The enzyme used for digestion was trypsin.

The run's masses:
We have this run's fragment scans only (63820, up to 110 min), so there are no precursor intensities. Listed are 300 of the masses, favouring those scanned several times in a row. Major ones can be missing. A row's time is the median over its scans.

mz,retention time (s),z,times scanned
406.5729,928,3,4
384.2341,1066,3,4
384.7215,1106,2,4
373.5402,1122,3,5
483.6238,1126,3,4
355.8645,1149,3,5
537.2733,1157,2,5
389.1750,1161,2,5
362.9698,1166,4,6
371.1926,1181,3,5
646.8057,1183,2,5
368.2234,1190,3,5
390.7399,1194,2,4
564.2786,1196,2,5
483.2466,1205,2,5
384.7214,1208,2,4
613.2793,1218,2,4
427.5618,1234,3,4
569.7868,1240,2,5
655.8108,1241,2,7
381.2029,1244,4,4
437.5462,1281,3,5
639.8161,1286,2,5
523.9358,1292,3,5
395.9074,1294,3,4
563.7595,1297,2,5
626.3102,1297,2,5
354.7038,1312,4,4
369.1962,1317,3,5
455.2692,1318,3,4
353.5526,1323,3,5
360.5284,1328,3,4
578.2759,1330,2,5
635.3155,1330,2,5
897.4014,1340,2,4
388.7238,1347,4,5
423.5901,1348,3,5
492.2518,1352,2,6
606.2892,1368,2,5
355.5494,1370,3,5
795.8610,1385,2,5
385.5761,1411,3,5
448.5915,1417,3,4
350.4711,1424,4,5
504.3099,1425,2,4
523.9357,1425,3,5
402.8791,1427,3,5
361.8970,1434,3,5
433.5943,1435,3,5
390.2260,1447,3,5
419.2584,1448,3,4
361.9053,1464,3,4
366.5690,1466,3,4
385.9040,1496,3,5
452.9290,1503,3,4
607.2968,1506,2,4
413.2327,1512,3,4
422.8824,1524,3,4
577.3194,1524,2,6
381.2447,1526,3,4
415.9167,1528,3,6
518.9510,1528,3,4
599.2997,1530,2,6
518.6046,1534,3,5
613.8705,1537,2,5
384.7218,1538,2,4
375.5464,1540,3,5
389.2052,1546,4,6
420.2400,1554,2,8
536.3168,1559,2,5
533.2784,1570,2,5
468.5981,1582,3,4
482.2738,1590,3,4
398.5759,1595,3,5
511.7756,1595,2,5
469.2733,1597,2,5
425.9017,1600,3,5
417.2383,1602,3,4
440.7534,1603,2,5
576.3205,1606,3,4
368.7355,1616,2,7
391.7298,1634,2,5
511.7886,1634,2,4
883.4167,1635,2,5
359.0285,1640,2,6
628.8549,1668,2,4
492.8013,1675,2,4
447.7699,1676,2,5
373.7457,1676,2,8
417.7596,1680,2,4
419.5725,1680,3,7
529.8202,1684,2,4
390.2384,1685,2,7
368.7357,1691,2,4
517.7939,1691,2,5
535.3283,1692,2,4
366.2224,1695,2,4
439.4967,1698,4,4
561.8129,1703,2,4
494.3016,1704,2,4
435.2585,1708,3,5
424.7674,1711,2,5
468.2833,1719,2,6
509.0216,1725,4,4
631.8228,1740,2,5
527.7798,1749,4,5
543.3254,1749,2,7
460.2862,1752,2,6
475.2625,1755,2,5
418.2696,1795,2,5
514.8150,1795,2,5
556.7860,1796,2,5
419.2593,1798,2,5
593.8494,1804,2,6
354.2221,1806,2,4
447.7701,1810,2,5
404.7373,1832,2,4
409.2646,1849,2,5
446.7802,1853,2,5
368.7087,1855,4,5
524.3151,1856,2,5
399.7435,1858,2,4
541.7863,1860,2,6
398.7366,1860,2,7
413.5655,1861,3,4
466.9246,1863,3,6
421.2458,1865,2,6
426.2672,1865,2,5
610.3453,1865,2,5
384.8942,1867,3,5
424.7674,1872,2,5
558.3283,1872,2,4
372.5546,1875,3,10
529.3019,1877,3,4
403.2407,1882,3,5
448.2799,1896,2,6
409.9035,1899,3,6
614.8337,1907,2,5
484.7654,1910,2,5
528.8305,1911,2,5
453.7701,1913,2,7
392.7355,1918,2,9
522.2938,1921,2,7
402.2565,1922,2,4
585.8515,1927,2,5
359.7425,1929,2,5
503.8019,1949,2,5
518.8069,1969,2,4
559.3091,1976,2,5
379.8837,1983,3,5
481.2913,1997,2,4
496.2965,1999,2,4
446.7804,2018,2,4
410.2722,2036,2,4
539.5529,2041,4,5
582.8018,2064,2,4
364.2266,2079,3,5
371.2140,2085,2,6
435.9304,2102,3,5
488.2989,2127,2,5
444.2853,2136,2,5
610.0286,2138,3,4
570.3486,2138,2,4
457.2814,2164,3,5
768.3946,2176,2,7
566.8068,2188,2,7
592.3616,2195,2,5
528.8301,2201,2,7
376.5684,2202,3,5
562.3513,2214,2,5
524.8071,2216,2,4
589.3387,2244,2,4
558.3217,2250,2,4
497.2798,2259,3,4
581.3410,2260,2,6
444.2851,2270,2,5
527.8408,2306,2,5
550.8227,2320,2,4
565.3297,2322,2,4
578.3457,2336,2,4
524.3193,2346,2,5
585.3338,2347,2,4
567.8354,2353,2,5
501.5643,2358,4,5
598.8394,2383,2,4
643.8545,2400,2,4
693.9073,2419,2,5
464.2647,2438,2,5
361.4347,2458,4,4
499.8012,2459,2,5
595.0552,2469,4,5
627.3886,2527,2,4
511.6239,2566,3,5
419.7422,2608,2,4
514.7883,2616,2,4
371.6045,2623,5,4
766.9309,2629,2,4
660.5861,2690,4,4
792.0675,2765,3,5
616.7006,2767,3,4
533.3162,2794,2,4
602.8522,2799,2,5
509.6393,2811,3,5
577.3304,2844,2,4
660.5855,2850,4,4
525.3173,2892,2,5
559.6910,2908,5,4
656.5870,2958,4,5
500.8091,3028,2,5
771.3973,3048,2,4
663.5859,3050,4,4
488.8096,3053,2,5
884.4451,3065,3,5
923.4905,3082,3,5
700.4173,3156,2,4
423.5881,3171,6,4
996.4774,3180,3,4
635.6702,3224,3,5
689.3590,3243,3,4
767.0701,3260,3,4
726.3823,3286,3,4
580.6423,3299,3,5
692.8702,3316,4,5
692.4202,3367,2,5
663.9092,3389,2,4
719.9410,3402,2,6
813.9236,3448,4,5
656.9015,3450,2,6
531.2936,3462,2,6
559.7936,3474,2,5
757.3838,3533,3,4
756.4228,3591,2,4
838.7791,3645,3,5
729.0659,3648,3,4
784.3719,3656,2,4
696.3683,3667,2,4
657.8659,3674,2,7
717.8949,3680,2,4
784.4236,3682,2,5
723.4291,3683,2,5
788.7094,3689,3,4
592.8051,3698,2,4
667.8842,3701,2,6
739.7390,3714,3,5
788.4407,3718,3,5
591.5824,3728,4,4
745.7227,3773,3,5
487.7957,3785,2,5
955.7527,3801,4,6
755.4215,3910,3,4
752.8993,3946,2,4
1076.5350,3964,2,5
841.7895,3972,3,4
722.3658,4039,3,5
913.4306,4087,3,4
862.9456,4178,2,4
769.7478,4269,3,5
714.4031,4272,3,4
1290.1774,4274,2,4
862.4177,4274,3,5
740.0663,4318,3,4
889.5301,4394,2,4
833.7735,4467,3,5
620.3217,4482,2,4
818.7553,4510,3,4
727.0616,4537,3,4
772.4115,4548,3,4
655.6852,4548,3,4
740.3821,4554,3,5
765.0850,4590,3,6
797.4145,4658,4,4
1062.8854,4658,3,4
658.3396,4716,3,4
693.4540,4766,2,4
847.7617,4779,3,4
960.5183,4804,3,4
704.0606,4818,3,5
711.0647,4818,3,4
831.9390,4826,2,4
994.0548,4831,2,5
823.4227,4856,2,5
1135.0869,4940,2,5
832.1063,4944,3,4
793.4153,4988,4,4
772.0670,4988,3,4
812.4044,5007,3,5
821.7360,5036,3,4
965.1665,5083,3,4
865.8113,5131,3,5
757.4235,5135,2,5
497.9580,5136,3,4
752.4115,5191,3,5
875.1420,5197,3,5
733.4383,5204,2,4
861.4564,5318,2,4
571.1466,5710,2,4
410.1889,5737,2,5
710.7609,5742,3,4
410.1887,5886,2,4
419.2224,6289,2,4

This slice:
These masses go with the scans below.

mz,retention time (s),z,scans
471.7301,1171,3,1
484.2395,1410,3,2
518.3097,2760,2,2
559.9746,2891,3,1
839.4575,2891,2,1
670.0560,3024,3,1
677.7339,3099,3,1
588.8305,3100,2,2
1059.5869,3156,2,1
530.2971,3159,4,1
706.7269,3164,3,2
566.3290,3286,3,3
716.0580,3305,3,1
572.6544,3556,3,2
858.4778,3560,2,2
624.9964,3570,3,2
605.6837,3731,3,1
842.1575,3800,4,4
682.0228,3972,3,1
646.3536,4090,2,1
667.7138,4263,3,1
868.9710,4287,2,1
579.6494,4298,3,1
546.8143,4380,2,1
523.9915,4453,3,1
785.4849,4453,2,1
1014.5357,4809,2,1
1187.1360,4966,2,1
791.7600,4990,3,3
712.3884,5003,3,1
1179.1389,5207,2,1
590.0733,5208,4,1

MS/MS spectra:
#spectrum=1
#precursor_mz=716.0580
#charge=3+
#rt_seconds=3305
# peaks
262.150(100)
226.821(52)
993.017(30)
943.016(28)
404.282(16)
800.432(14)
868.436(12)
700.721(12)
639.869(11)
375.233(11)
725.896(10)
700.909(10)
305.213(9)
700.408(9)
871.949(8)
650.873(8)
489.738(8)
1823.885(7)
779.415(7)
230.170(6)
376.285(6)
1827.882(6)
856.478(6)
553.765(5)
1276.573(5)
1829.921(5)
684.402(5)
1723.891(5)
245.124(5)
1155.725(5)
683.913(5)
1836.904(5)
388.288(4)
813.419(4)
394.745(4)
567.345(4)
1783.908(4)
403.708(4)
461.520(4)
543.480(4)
Candidate: (+304.21)-VYEGDK(+304.21)VVT(+27.99)AADSR
Reliability: very likely, 85%
Not ruled out: none of these [long shot, 15%]
Ions assigned:
262.15 y2 +SR
639.87 y9²⁺
725.90 y11²⁺ +GD
871.95 y13²⁺ +YE
404.28 b1 +(+304.21)-V
567.35 b2 +Y
868.44 b5 +EGD
650.87 b6²⁺ +K(+304.21)
700.41 b7²⁺ +V
943.02 b12²⁺
245.12 y2-NH3
376.29 a1
305.21 cleaved tag
700.91 b7²⁺+i

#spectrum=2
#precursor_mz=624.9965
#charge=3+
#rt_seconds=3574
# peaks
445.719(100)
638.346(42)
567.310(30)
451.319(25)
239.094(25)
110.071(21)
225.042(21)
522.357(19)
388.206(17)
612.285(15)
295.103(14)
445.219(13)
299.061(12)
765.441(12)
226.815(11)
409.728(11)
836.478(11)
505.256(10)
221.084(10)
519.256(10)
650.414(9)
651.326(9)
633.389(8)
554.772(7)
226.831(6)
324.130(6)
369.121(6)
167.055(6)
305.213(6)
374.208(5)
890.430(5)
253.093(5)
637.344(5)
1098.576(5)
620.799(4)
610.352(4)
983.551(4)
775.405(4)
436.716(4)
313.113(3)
Candidate: (+304.21)-FDAHDFADQAK(+304.21)
Reliability: near certain, 99%
Not ruled out: n/a
Ions assigned:
451.32 y1 +K(+304.21)
522.36 y2 +A
650.41 y3 +Q
765.44 y4 +D
836.48 y5 +A
983.55 y6 +F
1098.58 y7 +D
567.31 b2 +(+304.21)-FD
638.35 b3 +A
775.41 b4 +H
388.21 b4²⁺
890.43 b5 +D
445.72 b5²⁺
519.26 b6²⁺ +F
554.77 b7²⁺ +A
612.29 b8²⁺ +D
633.39 y3-NH3
436.72 b5-H2O²⁺
610.35 a3
253.09 internal HD
324.13 internal DAH
110.07 imm. H
305.21 cleaved tag

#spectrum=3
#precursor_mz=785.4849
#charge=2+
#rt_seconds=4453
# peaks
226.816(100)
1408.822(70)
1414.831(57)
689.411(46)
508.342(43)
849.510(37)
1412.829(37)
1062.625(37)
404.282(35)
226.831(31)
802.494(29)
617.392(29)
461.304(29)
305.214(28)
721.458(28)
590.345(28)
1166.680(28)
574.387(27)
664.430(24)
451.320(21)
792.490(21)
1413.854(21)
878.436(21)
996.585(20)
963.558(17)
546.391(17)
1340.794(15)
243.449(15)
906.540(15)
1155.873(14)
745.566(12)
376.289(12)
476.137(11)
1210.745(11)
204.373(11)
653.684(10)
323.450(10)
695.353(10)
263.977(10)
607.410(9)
Candidate: (+304.21)-VGLFGGAGVGK(+304.21)
Reliability: near certain, 99%
Not ruled out: n/a
Ions assigned:
451.32 y1 +K(+304.21)
508.34 y2 +G
607.41 y3 +V
664.43 y4 +G
792.49 y6 +GA
849.51 y7 +G
996.59 y8 +F
1166.68 y10 +GL
404.28 b1 +(+304.21)-V
461.30 b2 +G
574.39 b3 +L
721.46 b4 +F
906.54 b7 +GGA
963.56 b8 +G
1062.63 b9 +V
376.29 a1
546.39 a3
305.21 cleaved tag

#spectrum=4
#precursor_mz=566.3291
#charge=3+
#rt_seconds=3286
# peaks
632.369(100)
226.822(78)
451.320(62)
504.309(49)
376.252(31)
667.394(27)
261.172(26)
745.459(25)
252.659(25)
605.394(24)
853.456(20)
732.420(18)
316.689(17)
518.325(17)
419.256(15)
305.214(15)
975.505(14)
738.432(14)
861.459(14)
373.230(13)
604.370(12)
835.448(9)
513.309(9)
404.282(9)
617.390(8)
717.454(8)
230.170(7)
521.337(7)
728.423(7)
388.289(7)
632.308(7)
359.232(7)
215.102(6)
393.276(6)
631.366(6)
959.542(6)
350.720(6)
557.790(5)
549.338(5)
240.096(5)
Candidate: (+304.21)-AQQIVDATDK(+304.21)
Reliability: near certain, 99%
Not ruled out: n/a
Ions assigned:
451.32 y1 +K(+304.21)
667.39 y3 +TD
738.43 y4 +A
853.46 y5 +D
376.25 b1 +(+304.21)-A
504.31 b2 +Q
632.37 b3 +Q
745.46 b4 +I
959.54 b6 +VD
835.45 y5-H2O
728.42 b4-NH3
604.37 a3
717.45 a4
215.10 internal VD
305.21 cleaved tag

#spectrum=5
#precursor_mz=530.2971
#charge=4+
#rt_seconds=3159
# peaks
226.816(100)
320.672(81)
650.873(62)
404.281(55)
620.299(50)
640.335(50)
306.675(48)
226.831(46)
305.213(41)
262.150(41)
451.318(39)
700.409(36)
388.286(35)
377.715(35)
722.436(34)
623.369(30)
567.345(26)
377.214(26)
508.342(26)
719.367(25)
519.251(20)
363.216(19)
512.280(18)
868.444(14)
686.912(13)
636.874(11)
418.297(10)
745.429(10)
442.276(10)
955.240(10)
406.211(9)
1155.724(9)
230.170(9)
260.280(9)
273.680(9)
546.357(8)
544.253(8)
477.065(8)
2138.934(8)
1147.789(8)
Against scan 1, the neutral mass is about 27.99 Da lighter. The peaks in common include scan 1's b1, b2, b6²⁺, b7²⁺ and y2.
Candidate: (+304.21)-VYEGDK(+304.21)VVTAADSR
Reliability: near certain, 99%
Not ruled out: n/a
Ions assigned:
262.15 y2 +SR
519.25 y5 +AAD
620.30 y6 +T
719.37 y7 +V
404.28 b1 +(+304.21)-V
567.35 b2 +Y
650.87 b6²⁺
700.41 b7²⁺ +V
305.21 cleaved tag

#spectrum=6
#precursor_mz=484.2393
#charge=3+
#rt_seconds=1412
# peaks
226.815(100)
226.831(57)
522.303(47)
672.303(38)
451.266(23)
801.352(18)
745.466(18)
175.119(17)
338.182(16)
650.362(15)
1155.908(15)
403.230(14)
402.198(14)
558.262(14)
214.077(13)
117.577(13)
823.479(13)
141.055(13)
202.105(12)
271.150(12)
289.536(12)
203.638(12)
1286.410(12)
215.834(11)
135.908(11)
Candidate: NRTEGNEQAIYR
Reliability: near certain, 99%
Not ruled out: n/a
Ions assigned:
175.12 y1 +R
338.18 y2 +Y
451.27 y3 +I
522.30 y4 +A
650.36 y5 +Q
271.15 b2 +NR
558.26 b5 +TEG
672.30 b6 +N
801.35 b7 +E

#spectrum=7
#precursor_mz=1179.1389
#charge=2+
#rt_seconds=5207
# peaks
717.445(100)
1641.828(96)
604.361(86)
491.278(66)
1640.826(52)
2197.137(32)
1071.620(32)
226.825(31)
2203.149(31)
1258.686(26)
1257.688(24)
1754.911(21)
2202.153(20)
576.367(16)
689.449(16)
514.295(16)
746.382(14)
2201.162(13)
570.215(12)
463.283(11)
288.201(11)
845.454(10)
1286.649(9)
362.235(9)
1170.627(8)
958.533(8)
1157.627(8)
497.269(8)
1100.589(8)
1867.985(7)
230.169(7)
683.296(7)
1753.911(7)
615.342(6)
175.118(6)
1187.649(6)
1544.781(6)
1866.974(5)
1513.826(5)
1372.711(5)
Candidate: (+304.21)-GEILPGNDADLLVMTPELR
Reliability: near certain, 99%
Not ruled out: n/a
Ions assigned:
175.12 y1 +R
288.20 y2 +L
514.30 y4 +PE
615.34 y5 +T
746.38 y6 +M
845.45 y7 +V
958.53 y8 +L
1071.62 y9 +L
1257.69 y11 +AD
1372.71 y12 +D
1640.83 y15 +PGN
1753.91 y16 +L
362.24 b1 +(+304.21)-G
491.28 b2 +E
604.36 b3 +I
717.45 b4 +L
1100.59 b8
1286.65 b10 +AD
497.27 y4-NH3
463.28 a2
576.37 a3
689.45 a4
1170.63 prec-NH3²⁺
570.22 internal PGNDAD
1258.69 y11+i
1641.83 y15+i

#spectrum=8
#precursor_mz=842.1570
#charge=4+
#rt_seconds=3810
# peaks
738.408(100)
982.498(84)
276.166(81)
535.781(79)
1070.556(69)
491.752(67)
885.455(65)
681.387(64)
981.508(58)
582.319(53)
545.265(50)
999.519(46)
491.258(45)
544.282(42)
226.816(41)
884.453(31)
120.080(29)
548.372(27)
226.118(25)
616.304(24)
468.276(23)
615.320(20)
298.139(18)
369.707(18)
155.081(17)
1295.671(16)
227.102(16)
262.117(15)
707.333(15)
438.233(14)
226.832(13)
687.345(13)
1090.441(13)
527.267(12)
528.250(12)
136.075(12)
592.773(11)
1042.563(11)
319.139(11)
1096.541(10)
Candidate: (+304.21)-YNVGFNAPGAPEAGATNGYNNPPTAAPGN(+0.98)TR
Reliability: likely, 65%
Not ruled out: (+304.21)-YNVGFNAPGAPEAGATN(+0.98)GYNNPPTAAPGNTR [long shot, 10%]; (+304.21)-YNVGFNAPGAPEAGATNGYNN(+0.98)PPTAAPGNTR [long shot, 10%]; none of these [long shot, 15%]
Ions assigned for the first candidate:
276.17 y2 +TR
545.27 y5 +PGN(+0.98)
616.30 y6 +A
687.35 y7 +A
982.50 y10 +PPT
491.75 y10²⁺
1096.54 y11 +N
468.28 b1 +(+304.21)-Y
582.32 b2 +N
681.39 b3 +V
738.41 b4 +G
999.52 b6 +FN
1070.56 b7 +A
1295.67 b10 +PGA
981.51 b6-H2O
1042.56 a7
155.08 internal PG
226.12 internal APG
227.10 internal PE
262.12 internal FN
298.14 internal APE
319.14 internal GFN
438.23 internal PPTAA
120.08 imm. F
136.08 imm. Y

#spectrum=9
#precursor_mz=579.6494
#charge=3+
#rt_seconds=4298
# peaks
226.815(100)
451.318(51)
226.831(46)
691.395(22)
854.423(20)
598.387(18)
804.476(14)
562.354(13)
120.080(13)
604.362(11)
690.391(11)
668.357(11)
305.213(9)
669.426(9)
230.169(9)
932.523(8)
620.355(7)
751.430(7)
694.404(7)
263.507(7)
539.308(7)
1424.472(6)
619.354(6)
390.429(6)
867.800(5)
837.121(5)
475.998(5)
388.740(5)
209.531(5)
Candidate: (+304.21)-SFEEGVDAFK(+304.21)
Reliability: near certain, 99%
Not ruled out: n/a
Ions assigned:
451.32 y1 +K(+304.21)
598.39 y2 +F
669.43 y3 +A
539.31 b2 +(+304.21)-SF
668.36 b3 +E
854.42 b5 +EG
120.08 imm. F
305.21 cleaved tag

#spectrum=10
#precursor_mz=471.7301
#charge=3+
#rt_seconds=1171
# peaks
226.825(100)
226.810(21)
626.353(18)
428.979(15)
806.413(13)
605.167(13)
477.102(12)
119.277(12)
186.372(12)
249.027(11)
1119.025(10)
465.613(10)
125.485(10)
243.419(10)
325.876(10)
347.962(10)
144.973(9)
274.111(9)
Candidate: unassigned

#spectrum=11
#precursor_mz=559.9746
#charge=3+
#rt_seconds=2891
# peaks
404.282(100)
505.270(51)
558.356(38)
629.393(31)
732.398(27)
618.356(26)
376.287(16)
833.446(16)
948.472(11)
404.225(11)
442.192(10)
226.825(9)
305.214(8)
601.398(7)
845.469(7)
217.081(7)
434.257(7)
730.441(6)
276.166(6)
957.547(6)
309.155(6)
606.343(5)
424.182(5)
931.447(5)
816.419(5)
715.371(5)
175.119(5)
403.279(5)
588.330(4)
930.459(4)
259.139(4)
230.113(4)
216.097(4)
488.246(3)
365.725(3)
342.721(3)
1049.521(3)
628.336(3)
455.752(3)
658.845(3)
Candidate: (+304.21)-VPGATDTNITQTR
Reliability: near certain, 99%
Not ruled out: n/a
Ions assigned:
175.12 y1 +R
276.17 y2 +T
404.23 y3 +Q
505.27 y4 +T
618.36 y5 +I
732.40 y6 +N
833.45 y7 +T
948.47 y8 +D
1049.52 y9 +T
404.28 b1 +(+304.21)-V
558.36 b3 +PG
629.39 b4 +A
730.44 b5 +T
845.47 b6 +D
259.14 y2-NH3
488.25 y4-NH3
715.37 y6-NH3
816.42 y7-NH3
930.46 y8-H2O
931.45 y8-NH3
376.29 a1
601.40 a4
216.10 internal TN
217.08 internal TD
230.11 internal TQ
442.19 internal PGATD
305.21 cleaved tag

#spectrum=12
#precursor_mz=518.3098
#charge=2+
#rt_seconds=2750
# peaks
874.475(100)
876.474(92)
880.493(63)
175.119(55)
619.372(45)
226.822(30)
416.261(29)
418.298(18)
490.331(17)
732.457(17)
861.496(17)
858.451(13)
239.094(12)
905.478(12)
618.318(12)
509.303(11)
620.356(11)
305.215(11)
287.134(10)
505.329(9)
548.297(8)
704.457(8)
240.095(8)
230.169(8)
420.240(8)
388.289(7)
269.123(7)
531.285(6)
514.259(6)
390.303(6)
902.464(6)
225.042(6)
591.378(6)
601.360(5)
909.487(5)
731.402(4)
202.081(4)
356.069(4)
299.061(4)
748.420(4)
Candidate: (+304.21)-LSDGALR
Reliability: very likely, 95%
Not ruled out: n/a
Ions assigned:
175.12 y1 +R
416.26 y4 +GAL
531.29 y5 +D
618.32 y6 +S
418.30 b1 +(+304.21)-L
505.33 b2 +S
620.36 b3 +D
748.42 b5 +GA
861.50 b6 +L
514.26 y5-NH3
390.30 a1
509.30 prec-H2O²⁺
305.22 cleaved tag

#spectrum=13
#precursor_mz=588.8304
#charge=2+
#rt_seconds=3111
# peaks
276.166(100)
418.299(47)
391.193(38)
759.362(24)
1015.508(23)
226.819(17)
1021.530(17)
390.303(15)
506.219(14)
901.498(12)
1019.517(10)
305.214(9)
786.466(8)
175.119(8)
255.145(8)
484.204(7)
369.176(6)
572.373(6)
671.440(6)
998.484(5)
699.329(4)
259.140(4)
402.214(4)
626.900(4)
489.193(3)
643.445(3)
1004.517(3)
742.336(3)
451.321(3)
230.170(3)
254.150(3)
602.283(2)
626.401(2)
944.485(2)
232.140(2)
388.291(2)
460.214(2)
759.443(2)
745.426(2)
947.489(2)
Candidate: (+304.21)-LPGVN(+0.98)DTR
Reliability: near certain, 99%
Not ruled out: n/a
Ions assigned:
175.12 y1 +R
276.17 y2 +T
391.19 y3 +D
506.22 y4 +N(+0.98)
759.36 y7 +PGV
418.30 b1 +(+304.21)-L
572.37 b3 +PG
671.44 b4 +V
786.47 b5 +N(+0.98)
901.50 b6 +D
259.14 y2-NH3
489.19 y4-NH3
742.34 y7-NH3
390.30 a1
643.45 a4
254.15 internal PGV
369.18 internal PGVN(+0.98)
484.20 internal PGVN(+0.98)D
305.21 cleaved tag

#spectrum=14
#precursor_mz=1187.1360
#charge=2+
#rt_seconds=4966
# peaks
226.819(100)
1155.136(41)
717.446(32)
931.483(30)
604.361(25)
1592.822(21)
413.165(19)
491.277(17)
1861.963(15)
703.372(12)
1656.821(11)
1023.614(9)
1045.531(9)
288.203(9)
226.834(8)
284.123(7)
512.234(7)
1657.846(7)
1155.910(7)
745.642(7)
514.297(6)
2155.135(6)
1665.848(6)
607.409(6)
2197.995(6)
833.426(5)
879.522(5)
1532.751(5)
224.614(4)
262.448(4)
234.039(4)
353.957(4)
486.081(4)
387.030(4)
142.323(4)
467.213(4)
Relative to scan 7, this peptide measures about 15.99 Da heavier. The peaks in common include scan 7's b2, b3, b4, y2 and y4. Moved by the same mass: that scan's y15 to 1656.82.
Candidate: (+304.21)-GEILPGNDADLLVM(+15.99)TPELR
Reliability: very likely, 90%
Not ruled out: n/a
Ions assigned:
288.20 y2 +LR
514.30 y4 +PE
1656.82 y15
491.28 b2 +(+304.21)-GE
604.36 b3 +I
717.45 b4 +L
1023.61 y9-CH4SO
1592.82 y15-CH4SO
1155.14 prec-CH4SO²⁺

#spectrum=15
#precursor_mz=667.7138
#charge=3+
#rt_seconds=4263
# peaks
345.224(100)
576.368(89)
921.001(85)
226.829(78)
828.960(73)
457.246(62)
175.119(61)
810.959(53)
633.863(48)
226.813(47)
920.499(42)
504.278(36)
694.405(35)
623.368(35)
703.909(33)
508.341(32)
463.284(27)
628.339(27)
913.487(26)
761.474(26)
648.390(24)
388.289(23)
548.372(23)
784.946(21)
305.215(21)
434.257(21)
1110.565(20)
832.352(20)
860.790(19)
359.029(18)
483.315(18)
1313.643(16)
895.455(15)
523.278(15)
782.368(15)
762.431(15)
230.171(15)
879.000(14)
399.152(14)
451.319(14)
Candidate: (+304.21)-EITLIVDREAPDVAR
Reliability: near certain, 99%
Not ruled out: n/a
Ions assigned:
175.12 y1 +R
345.22 y3 +VA
628.34 y6 +APD
913.49 y8 +RE
457.25 y8²⁺
434.26 b1 +(+304.21)-E
648.39 b3 +IT
761.47 b4 +L
828.96 b12²⁺
305.22 cleaved tag

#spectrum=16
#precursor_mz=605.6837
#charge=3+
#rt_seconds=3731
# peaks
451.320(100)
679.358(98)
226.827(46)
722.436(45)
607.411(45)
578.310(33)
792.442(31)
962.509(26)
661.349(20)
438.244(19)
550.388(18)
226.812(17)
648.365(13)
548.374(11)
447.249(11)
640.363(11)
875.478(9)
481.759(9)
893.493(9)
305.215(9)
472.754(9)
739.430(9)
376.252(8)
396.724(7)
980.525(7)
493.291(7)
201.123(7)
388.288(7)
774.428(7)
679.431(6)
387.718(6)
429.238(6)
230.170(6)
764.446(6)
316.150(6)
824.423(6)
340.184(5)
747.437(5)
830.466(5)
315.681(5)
Candidate: (+304.21)-TGDTITSIN(+0.98)GVK(+304.21)
Reliability: very likely, 90%
Not ruled out: n/a
Ions assigned:
451.32 y1 +K(+304.21)
550.39 y2 +V
607.41 y3 +G
722.44 y4 +N(+0.98)
578.31 b3 +(+304.21)-TGD
679.36 b4 +T
792.44 b5 +I
893.49 b6 +T
980.53 b7 +S
661.35 b4-H2O
774.43 b5-H2O
875.48 b6-H2O
962.51 b7-H2O
764.45 a5
201.12 internal SI
316.15 internal SIN(+0.98)
305.22 cleaved tag

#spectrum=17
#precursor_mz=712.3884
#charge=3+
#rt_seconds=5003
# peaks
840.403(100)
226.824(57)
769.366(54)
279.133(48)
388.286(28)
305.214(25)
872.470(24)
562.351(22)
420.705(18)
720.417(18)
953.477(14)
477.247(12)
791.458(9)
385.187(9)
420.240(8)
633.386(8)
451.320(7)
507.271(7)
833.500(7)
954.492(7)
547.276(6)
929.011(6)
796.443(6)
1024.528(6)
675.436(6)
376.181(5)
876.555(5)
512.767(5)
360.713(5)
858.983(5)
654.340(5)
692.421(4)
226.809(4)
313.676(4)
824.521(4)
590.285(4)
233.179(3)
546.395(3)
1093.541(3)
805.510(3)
Candidate: (+304.21)-DSFDALASAEK(+304.21)LPY
Reliability: near certain, 99%
Not ruled out: n/a
Ions assigned:
279.13 y2 +PY
824.52 y4 +K(+304.21)L
420.24 b1 +(+304.21)-D
507.27 b2 +S
654.34 b3 +F
769.37 b4 +D
840.40 b5 +A
1024.53 b7 +LA
872.47 b11²⁺
929.01 b12²⁺ +L
1093.54 b8-H2O
546.40 internal K(+304.21)L
562.35 internal EK(+304.21)
633.39 internal AEK(+304.21)
675.44 internal EK(+304.21)L
720.42 internal SAEK(+304.21)
305.21 cleaved tag

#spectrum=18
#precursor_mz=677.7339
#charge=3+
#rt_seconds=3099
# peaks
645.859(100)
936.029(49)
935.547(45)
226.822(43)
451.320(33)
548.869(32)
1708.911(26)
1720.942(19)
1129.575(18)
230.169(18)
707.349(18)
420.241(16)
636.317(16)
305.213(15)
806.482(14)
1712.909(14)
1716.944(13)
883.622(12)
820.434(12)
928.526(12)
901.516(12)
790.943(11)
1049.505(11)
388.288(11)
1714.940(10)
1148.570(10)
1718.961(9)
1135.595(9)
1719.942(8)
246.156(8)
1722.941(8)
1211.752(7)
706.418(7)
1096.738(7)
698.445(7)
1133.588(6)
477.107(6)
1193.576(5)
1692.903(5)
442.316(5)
Candidate: (+304.21)-DSEALDNVK(+304.21)K(+304.21)
Reliability: near certain, 99%
Not ruled out: n/a
Ions assigned:
451.32 y1 +K(+304.21)
883.62 y2 +K(+304.21)
442.32 y2²⁺
1096.74 y4 +NV
548.87 y4²⁺
1211.75 y5 +D
698.45 y7²⁺ +AL
806.48 y9²⁺ +SE
420.24 b1 +(+304.21)-D
636.32 b3 +SE
707.35 b4 +A
820.43 b5 +L
1049.51 b7 +DN
1148.57 b8 +V
790.94 b9²⁺ +K(+304.21)
305.21 cleaved tag

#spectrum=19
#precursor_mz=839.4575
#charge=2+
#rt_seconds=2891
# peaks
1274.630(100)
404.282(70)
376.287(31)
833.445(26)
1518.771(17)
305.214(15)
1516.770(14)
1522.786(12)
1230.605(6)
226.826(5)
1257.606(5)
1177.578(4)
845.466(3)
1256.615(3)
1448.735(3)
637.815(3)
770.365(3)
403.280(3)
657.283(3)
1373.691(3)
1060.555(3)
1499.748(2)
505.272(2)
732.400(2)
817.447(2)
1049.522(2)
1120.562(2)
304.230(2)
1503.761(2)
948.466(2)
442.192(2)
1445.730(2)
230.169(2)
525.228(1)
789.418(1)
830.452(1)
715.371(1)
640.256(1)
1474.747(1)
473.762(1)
Same neutral mass as scan 11, at another charge and at about the same time. The peaks in common include that scan's b1, b6, y4, y6, y7, y8 and y9.
Candidate: (+304.21)-VPGATDTNITQTR
Reliability: near certain, 99%
Not ruled out: n/a
Ions assigned:
505.27 y4
732.40 y6 +NI
833.45 y7 +T
948.47 y8 +D
1049.52 y9 +T
1120.56 y10 +A
1177.58 y11 +G
1274.63 y12 +P
637.82 y12²⁺
404.28 b1 +(+304.21)-V
845.47 b6
1060.56 b8 +TN
715.37 y6-NH3
1256.62 y12-H2O
1257.61 y12-NH3
376.29 a1
830.45 prec-H2O²⁺
442.19 internal PGATD
305.21 cleaved tag

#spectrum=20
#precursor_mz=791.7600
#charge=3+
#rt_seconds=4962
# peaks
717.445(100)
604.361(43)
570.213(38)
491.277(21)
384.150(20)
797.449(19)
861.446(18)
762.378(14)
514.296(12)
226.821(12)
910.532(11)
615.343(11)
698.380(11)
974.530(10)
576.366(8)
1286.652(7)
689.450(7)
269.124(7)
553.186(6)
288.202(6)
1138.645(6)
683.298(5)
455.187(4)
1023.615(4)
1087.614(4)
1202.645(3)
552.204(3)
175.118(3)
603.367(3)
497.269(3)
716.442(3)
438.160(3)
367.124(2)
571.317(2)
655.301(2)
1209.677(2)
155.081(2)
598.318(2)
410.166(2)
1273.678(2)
Same neutral mass as scan 14, in a different charge state and at about the same time. Shared peaks include scan 14's b2, b3, b4, y2 and y4.
Candidate: (+304.21)-GEILPGNDADLLVM(+15.99)TPELR
Reliability: near certain, 99%
Not ruled out: n/a
Ions assigned:
175.12 y1 +R
288.20 y2 +L
514.30 y4 +PE
615.34 y5 +T
762.38 y6 +M(+15.99)
861.45 y7 +V
974.53 y8 +L
1087.61 y9 +L
1202.65 y10 +D
1273.68 y11 +A
491.28 b2 +(+304.21)-GE
604.36 b3 +I
717.45 b4 +L
1286.65 b10
497.27 y4-NH3
598.32 y5-NH3
698.38 y6-CH4SO
797.45 y7-CH4SO
910.53 y8-CH4SO
1023.62 y9-CH4SO
1138.65 y10-CH4SO
1209.68 y11-CH4SO
576.37 a3
689.45 a4
155.08 internal PG
269.12 internal PGN
384.15 internal PGND
455.19 internal PGNDA
570.21 internal PGNDAD

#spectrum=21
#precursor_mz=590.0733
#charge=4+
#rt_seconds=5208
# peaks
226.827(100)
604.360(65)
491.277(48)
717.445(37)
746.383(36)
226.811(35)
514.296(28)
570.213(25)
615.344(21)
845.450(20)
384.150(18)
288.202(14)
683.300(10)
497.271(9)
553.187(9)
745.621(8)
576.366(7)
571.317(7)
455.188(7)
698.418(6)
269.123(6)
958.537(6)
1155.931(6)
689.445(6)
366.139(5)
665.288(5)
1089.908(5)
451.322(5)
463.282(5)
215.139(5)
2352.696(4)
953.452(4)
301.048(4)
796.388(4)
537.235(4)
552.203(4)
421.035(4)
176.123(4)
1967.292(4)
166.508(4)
The same neutral mass as scan 7, at another charge and at about the same time. The peaks in common include scan 7's b3, b4, y2, y4, y5, y6, y7 and y8.
Candidate: (+304.21)-GEILPGNDADLLVMTPELR
Reliability: near certain, 99%
Not ruled out: n/a
Ions assigned:
288.20 y2 +LR
514.30 y4 +PE
615.34 y5 +T
746.38 y6 +M
845.45 y7 +V
958.54 y8 +L
491.28 b2 +(+304.21)-GE
604.36 b3 +I
717.45 b4 +L
497.27 y4-NH3
463.28 a2
576.37 a3
689.45 a4
269.12 internal PGN
384.15 internal PGND
455.19 internal PGNDA
570.21 internal PGNDAD

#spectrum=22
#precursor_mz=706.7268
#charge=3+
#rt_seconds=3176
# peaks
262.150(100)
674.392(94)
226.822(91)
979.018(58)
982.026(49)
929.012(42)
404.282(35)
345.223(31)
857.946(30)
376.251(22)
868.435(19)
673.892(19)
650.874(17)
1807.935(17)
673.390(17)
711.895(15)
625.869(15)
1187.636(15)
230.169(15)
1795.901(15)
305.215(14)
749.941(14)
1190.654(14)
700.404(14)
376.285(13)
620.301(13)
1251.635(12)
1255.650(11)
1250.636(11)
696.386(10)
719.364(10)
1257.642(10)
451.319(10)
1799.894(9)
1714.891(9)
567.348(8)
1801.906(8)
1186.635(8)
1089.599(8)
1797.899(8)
Same neutral mass as scan 5, at another charge and at about the same time. Shared peaks include that scan's b1, b2, b6²⁺, b7²⁺, y2, y6 and y7.
Candidate: (+304.21)-VYEGDK(+304.21)VVTAADSR
Reliability: near certain, 99%
Not ruled out: n/a
Ions assigned:
262.15 y2 +SR
620.30 y6
719.36 y7 +V
625.87 y9²⁺ +K(+304.21)V
711.90 y11²⁺ +GD
1714.89 y13 +YE
857.95 y13²⁺
404.28 b1 +(+304.21)-V
567.35 b2 +Y
696.39 b3 +E
868.44 b5 +GD
650.87 b6²⁺ +K(+304.21)
700.40 b7²⁺ +V
749.94 b8²⁺ +V
929.01 b12²⁺
376.29 a1
305.22 cleaved tag

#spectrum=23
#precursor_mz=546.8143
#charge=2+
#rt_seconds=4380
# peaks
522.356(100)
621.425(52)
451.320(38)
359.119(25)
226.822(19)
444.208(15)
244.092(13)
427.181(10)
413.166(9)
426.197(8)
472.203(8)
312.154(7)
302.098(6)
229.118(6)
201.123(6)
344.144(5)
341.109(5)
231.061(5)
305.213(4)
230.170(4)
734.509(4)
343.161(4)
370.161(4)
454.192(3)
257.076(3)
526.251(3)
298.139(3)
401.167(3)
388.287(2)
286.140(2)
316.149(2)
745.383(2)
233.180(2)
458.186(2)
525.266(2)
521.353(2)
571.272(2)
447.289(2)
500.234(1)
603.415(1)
Candidate: (+42.01)-NISDVAK(+304.21)
Reliability: long shot, 30%
Not ruled out: none of these [likely, 70%]
Ions assigned:
451.32 y1 +K(+304.21)
522.36 y2 +A
621.43 y3 +V
472.20 b4
571.27 b5 +V
603.42 y3-H2O
454.19 b4-H2O
444.21 a4
201.12 internal IS
286.14 internal DVA
298.14 internal ISD-H2O
316.15 internal ISD
305.21 cleaved tag

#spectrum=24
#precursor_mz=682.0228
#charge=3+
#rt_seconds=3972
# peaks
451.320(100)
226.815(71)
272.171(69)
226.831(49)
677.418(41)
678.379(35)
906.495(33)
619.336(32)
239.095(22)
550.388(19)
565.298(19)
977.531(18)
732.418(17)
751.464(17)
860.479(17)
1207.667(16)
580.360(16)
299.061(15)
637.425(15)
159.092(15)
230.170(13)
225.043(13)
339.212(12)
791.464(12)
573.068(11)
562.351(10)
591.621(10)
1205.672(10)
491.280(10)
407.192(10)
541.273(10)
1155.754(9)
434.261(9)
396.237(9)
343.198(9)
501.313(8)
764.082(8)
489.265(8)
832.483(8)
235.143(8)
Candidate: (+304.21)-EMLLDAM(+15.99)ENPEK(+304.21)
Reliability: near certain, 99%
Not ruled out: n/a
Ions assigned:
451.32 y1 +K(+304.21)
580.36 y2 +E
677.42 y3 +P
339.21 y3²⁺
396.24 y4²⁺ +N
434.26 b1 +(+304.21)-E
565.30 b2 +M
678.38 b3 +L
791.46 b4 +L
906.50 b5 +D
977.53 b6 +A
562.35 y2-H2O

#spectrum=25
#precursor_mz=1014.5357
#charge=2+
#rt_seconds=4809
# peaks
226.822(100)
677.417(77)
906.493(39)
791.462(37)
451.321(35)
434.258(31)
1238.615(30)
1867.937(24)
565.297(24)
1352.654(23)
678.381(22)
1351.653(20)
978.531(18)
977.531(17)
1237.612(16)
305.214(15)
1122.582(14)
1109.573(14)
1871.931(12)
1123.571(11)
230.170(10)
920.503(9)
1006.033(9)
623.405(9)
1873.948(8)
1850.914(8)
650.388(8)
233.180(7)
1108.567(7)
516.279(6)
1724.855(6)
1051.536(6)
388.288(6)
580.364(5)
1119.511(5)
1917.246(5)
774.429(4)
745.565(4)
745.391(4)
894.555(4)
Against scan 24, the neutral mass is about 15.99 Da lighter. Shared peaks include that scan's b2, b3, b4, b5, b6, y1, y2 and y3.
Candidate: (+304.21)-EMLLDAMENPEK(+304.21)
Reliability: near certain, 99%
Not ruled out: n/a
Ions assigned:
451.32 y1 +K(+304.21)
580.36 y2 +E
677.42 y3 +P
920.50 y5 +EN
1051.54 y6 +M
1122.58 y7 +A
434.26 b1 +(+304.21)-E
565.30 b2 +M
678.38 b3 +L
791.46 b4 +L
906.49 b5 +D
977.53 b6 +A
1108.57 b7 +M
1237.61 b8 +E
1351.65 b9 +N
774.43 y4-NH3
650.39 a3
1006.03 prec-NH3²⁺
305.21 cleaved tag
978.53 b6+i
1352.65 b9+i

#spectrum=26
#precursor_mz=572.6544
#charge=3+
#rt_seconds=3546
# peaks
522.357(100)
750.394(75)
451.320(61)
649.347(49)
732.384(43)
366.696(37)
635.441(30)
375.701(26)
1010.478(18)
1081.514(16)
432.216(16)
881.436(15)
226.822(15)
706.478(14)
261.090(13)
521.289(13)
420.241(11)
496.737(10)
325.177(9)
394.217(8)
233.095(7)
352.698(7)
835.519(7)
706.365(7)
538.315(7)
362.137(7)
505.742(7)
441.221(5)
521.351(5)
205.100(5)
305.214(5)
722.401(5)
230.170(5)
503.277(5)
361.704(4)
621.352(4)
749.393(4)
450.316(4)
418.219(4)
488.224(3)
Candidate: (+304.21)-DTQTMEALAK(+304.21)
Reliability: near certain, 98%
Not ruled out: n/a
Ions assigned:
451.32 y1 +K(+304.21)
522.36 y2 +A
635.44 y3 +L
706.48 y4 +A
835.52 y5 +E
420.24 b1 +(+304.21)-D
521.29 b2 +T
649.35 b3 +Q
750.39 b4 +T
881.44 b5 +M
1010.48 b6 +E
1081.51 b7 +A
503.28 b2-H2O
732.38 b4-H2O
621.35 a3
722.40 a4
205.10 internal TM-CO
233.10 internal TM
261.09 internal ME
362.14 internal TME
305.21 cleaved tag

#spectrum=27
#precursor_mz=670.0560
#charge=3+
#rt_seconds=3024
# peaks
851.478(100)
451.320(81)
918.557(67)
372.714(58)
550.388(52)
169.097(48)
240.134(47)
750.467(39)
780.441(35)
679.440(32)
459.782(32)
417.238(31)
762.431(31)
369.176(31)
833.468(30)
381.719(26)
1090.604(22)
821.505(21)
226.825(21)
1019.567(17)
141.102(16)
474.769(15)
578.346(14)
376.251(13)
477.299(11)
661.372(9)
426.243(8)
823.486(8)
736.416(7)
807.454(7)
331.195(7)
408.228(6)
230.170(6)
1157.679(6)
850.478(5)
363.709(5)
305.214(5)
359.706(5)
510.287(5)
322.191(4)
Candidate: (+304.21)-ATTTTAPAAPAAEVK(+304.21)
Reliability: near certain, 99%
Not ruled out: n/a
Ions assigned:
451.32 y1 +K(+304.21)
550.39 y2 +V
750.47 y4 +AE
821.51 y5 +A
918.56 y6 +P
459.78 y6²⁺
1157.68 y9 +PAA
376.25 b1 +(+304.21)-A
477.30 b2 +T
578.35 b3 +T
780.44 b5 +TT
851.48 b6 +A
1019.57 b8 +PA
1090.60 b9 +A
762.43 b5-H2O
833.47 b6-H2O
823.49 a6
141.10 internal AP-CO
169.10 internal AP
240.13 internal APA
369.18 internal PAAE
305.21 cleaved tag

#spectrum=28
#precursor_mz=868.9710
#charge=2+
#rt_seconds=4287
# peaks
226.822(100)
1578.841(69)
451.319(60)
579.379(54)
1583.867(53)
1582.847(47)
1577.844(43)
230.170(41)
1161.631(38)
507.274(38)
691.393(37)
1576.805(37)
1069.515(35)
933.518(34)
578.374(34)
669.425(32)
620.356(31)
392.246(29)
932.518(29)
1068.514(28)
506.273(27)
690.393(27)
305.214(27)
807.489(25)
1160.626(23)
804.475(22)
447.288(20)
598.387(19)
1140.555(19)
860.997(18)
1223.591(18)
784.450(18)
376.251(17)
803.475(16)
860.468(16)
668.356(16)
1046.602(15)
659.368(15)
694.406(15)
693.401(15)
Same neutral mass as scan 9, at another charge and at about the same time. Shared peaks include scan 9's b3, y1, y2 and y3.
Candidate: (+304.21)-SFEEGVDAFK(+304.21)
Reliability: near certain, 99%
Not ruled out: n/a
Ions assigned:
451.32 y1 +K(+304.21)
598.39 y2 +F
669.43 y3 +A
784.45 y4 +D
392.25 b1 +(+304.21)-S
668.36 b3 +FE
1068.51 b7
305.21 cleaved tag
1069.52 b7+i

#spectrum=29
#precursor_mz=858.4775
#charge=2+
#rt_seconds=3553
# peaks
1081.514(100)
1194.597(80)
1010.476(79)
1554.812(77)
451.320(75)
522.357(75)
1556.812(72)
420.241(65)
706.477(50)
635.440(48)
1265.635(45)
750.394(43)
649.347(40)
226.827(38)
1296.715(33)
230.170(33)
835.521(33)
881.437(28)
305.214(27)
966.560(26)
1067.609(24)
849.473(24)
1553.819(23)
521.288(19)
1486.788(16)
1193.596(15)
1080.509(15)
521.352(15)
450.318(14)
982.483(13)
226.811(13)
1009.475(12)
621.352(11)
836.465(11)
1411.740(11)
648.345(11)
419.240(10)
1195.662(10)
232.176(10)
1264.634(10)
Same neutral mass as scan 26, at another charge and at about the same time. Shared peaks include scan 26's b5, b6, b7, y1, y2, y3, y4 and y5.
Candidate: (+304.21)-DTQTMEALAK(+304.21)
Reliability: near certain, 99%
Not ruled out: n/a
Ions assigned:
451.32 y1 +K(+304.21)
522.36 y2 +A
635.44 y3 +L
706.48 y4 +A
835.52 y5 +E
966.56 y6 +M
1067.61 y7 +T
1195.66 y8 +Q
1296.72 y9 +T
420.24 b1 +(+304.21)-D
521.29 b2 +T
649.35 b3 +Q
750.39 b4 +T
881.44 b5 +M
1010.48 b6 +E
1081.51 b7 +A
1194.60 b8 +L
1265.64 b9 +A
621.35 a3
982.48 a6
849.47 prec-H2O²⁺
305.21 cleaved tag

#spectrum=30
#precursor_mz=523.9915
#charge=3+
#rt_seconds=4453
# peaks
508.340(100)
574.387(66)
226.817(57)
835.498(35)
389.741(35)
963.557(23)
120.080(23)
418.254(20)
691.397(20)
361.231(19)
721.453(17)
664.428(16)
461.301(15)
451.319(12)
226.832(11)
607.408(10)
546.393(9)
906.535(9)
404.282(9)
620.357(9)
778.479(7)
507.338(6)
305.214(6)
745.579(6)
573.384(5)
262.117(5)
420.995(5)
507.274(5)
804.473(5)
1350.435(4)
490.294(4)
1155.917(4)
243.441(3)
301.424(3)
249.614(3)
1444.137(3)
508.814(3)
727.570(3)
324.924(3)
Same neutral mass as scan 3, in a different charge state and at about the same time. Recurring here: scan 3's b3, b4, b7, b8, y1, y2, y3 and y4.
Candidate: (+304.21)-VGLFGGAGVGK(+304.21)
Reliability: near certain, 99%
Not ruled out: n/a
Ions assigned:
451.32 y1 +K(+304.21)
508.34 y2 +G
607.41 y3 +V
664.43 y4 +G
404.28 b1 +(+304.21)-V
461.30 b2 +G
574.39 b3 +L
721.45 b4 +F
778.48 b5 +G
835.50 b6 +G
906.54 b7 +A
963.56 b8 +G
546.39 a3
262.12 internal FGG
120.08 imm. F
305.21 cleaved tag

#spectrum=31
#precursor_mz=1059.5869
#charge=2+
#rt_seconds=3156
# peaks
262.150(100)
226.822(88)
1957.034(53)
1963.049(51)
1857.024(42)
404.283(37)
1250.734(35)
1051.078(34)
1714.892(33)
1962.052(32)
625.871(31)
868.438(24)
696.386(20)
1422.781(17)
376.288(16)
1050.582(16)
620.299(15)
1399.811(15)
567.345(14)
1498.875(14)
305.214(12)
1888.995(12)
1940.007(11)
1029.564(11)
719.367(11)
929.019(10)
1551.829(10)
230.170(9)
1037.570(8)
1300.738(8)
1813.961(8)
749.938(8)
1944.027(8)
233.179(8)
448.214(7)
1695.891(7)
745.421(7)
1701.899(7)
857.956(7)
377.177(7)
Same neutral mass as scan 5, at another charge and at about the same time. Recurring here: scan 5's b1, b2, y2, y6 and y7.
Candidate: (+304.21)-VYEGDK(+304.21)VVTAADSR
Reliability: near certain, 99%
Not ruled out: n/a
Ions assigned:
262.15 y2 +SR
377.18 y3 +D
448.21 y4 +A
620.30 y6 +TA
719.37 y7 +V
1250.73 y9 +K(+304.21)V
625.87 y9²⁺
1422.78 y11 +GD
1551.83 y12 +E
1714.89 y13 +Y
857.96 y13²⁺
404.28 b1 +(+304.21)-V
567.35 b2 +Y
696.39 b3 +E
868.44 b5 +GD
1300.74 b6 +K(+304.21)
1399.81 b7 +V
1498.88 b8 +V
749.94 b8²⁺
1857.02 b12
929.02 b12²⁺
376.29 a1
1050.58 prec-H2O²⁺
1051.08 prec-NH3²⁺
305.21 cleaved tag

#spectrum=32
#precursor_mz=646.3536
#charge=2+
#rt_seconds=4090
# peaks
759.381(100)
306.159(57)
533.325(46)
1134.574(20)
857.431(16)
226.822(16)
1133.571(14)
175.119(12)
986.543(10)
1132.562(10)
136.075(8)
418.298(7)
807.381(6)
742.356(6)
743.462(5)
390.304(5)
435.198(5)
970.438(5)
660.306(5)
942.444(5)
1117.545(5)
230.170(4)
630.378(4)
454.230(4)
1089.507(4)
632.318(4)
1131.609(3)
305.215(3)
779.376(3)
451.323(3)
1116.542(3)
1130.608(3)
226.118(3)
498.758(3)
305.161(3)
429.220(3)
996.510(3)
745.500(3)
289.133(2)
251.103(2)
Candidate: (+304.21)-IDPLQDMR
Reliability: near certain, 99%
Not ruled out: n/a
Ions assigned:
175.12 y1 +R
306.16 y2 +M
759.38 y6
418.30 b1 +(+304.21)-I
533.33 b2 +D
630.38 b3 +P
743.46 b4 +L
986.54 b6 +QD
289.13 y2-NH3
742.36 y6-NH3
390.30 a1
454.23 internal DPLQ
305.22 cleaved tag

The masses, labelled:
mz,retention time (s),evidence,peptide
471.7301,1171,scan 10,unlabelled
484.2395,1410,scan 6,NRTEGNEQAIYR
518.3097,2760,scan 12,(+304.21)-LSDGALR
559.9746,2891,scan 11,(+304.21)-VPGATDTNITQTR
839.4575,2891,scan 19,(+304.21)-VPGATDTNITQTR
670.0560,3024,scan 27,(+304.21)-ATTTTAPAAPAAEVK(+304.21)
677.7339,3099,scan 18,(+304.21)-DSEALDNVK(+304.21)K(+304.21)
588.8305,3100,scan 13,(+304.21)-LPGVN(+0.98)DTR
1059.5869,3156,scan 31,(+304.21)-VYEGDK(+304.21)VVTAADSR
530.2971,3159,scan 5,(+304.21)-VYEGDK(+304.21)VVTAADSR
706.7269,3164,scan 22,(+304.21)-VYEGDK(+304.21)VVTAADSR
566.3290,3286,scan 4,(+304.21)-AQQIVDATDK(+304.21)
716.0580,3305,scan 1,(+304.21)-VYEGDK(+304.21)VVT(+27.99)AADSR
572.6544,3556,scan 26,(+304.21)-DTQTMEALAK(+304.21)
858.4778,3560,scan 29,(+304.21)-DTQTMEALAK(+304.21)
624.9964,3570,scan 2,(+304.21)-FDAHDFADQAK(+304.21)
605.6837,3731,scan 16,(+304.21)-TGDTITSIN(+0.98)GVK(+304.21)
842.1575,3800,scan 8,(+304.21)-YNVGFNAPGAPEAGATNGYNNPPTAAPGN(+0.98)TR (site uncertain)
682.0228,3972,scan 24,(+304.21)-EMLLDAM(+15.99)ENPEK(+304.21)
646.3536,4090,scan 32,(+304.21)-IDPLQDMR
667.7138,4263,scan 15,(+304.21)-EITLIVDREAPDVAR
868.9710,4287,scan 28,(+304.21)-SFEEGVDAFK(+304.21)
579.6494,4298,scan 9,(+304.21)-SFEEGVDAFK(+304.21)
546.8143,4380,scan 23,(+42.01)-NISDVAK(+304.21) (only a guess)
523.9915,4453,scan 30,(+304.21)-VGLFGGAGVGK(+304.21)
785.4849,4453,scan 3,(+304.21)-VGLFGGAGVGK(+304.21)
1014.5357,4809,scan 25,(+304.21)-EMLLDAMENPEK(+304.21)
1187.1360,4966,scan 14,(+304.21)-GEILPGNDADLLVM(+15.99)TPELR
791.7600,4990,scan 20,(+304.21)-GEILPGNDADLLVM(+15.99)TPELR
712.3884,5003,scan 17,(+304.21)-DSFDALASAEK(+304.21)LPY
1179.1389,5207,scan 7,(+304.21)-GEILPGNDADLLVMTPELR
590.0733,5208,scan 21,(+304.21)-GEILPGNDADLLVMTPELR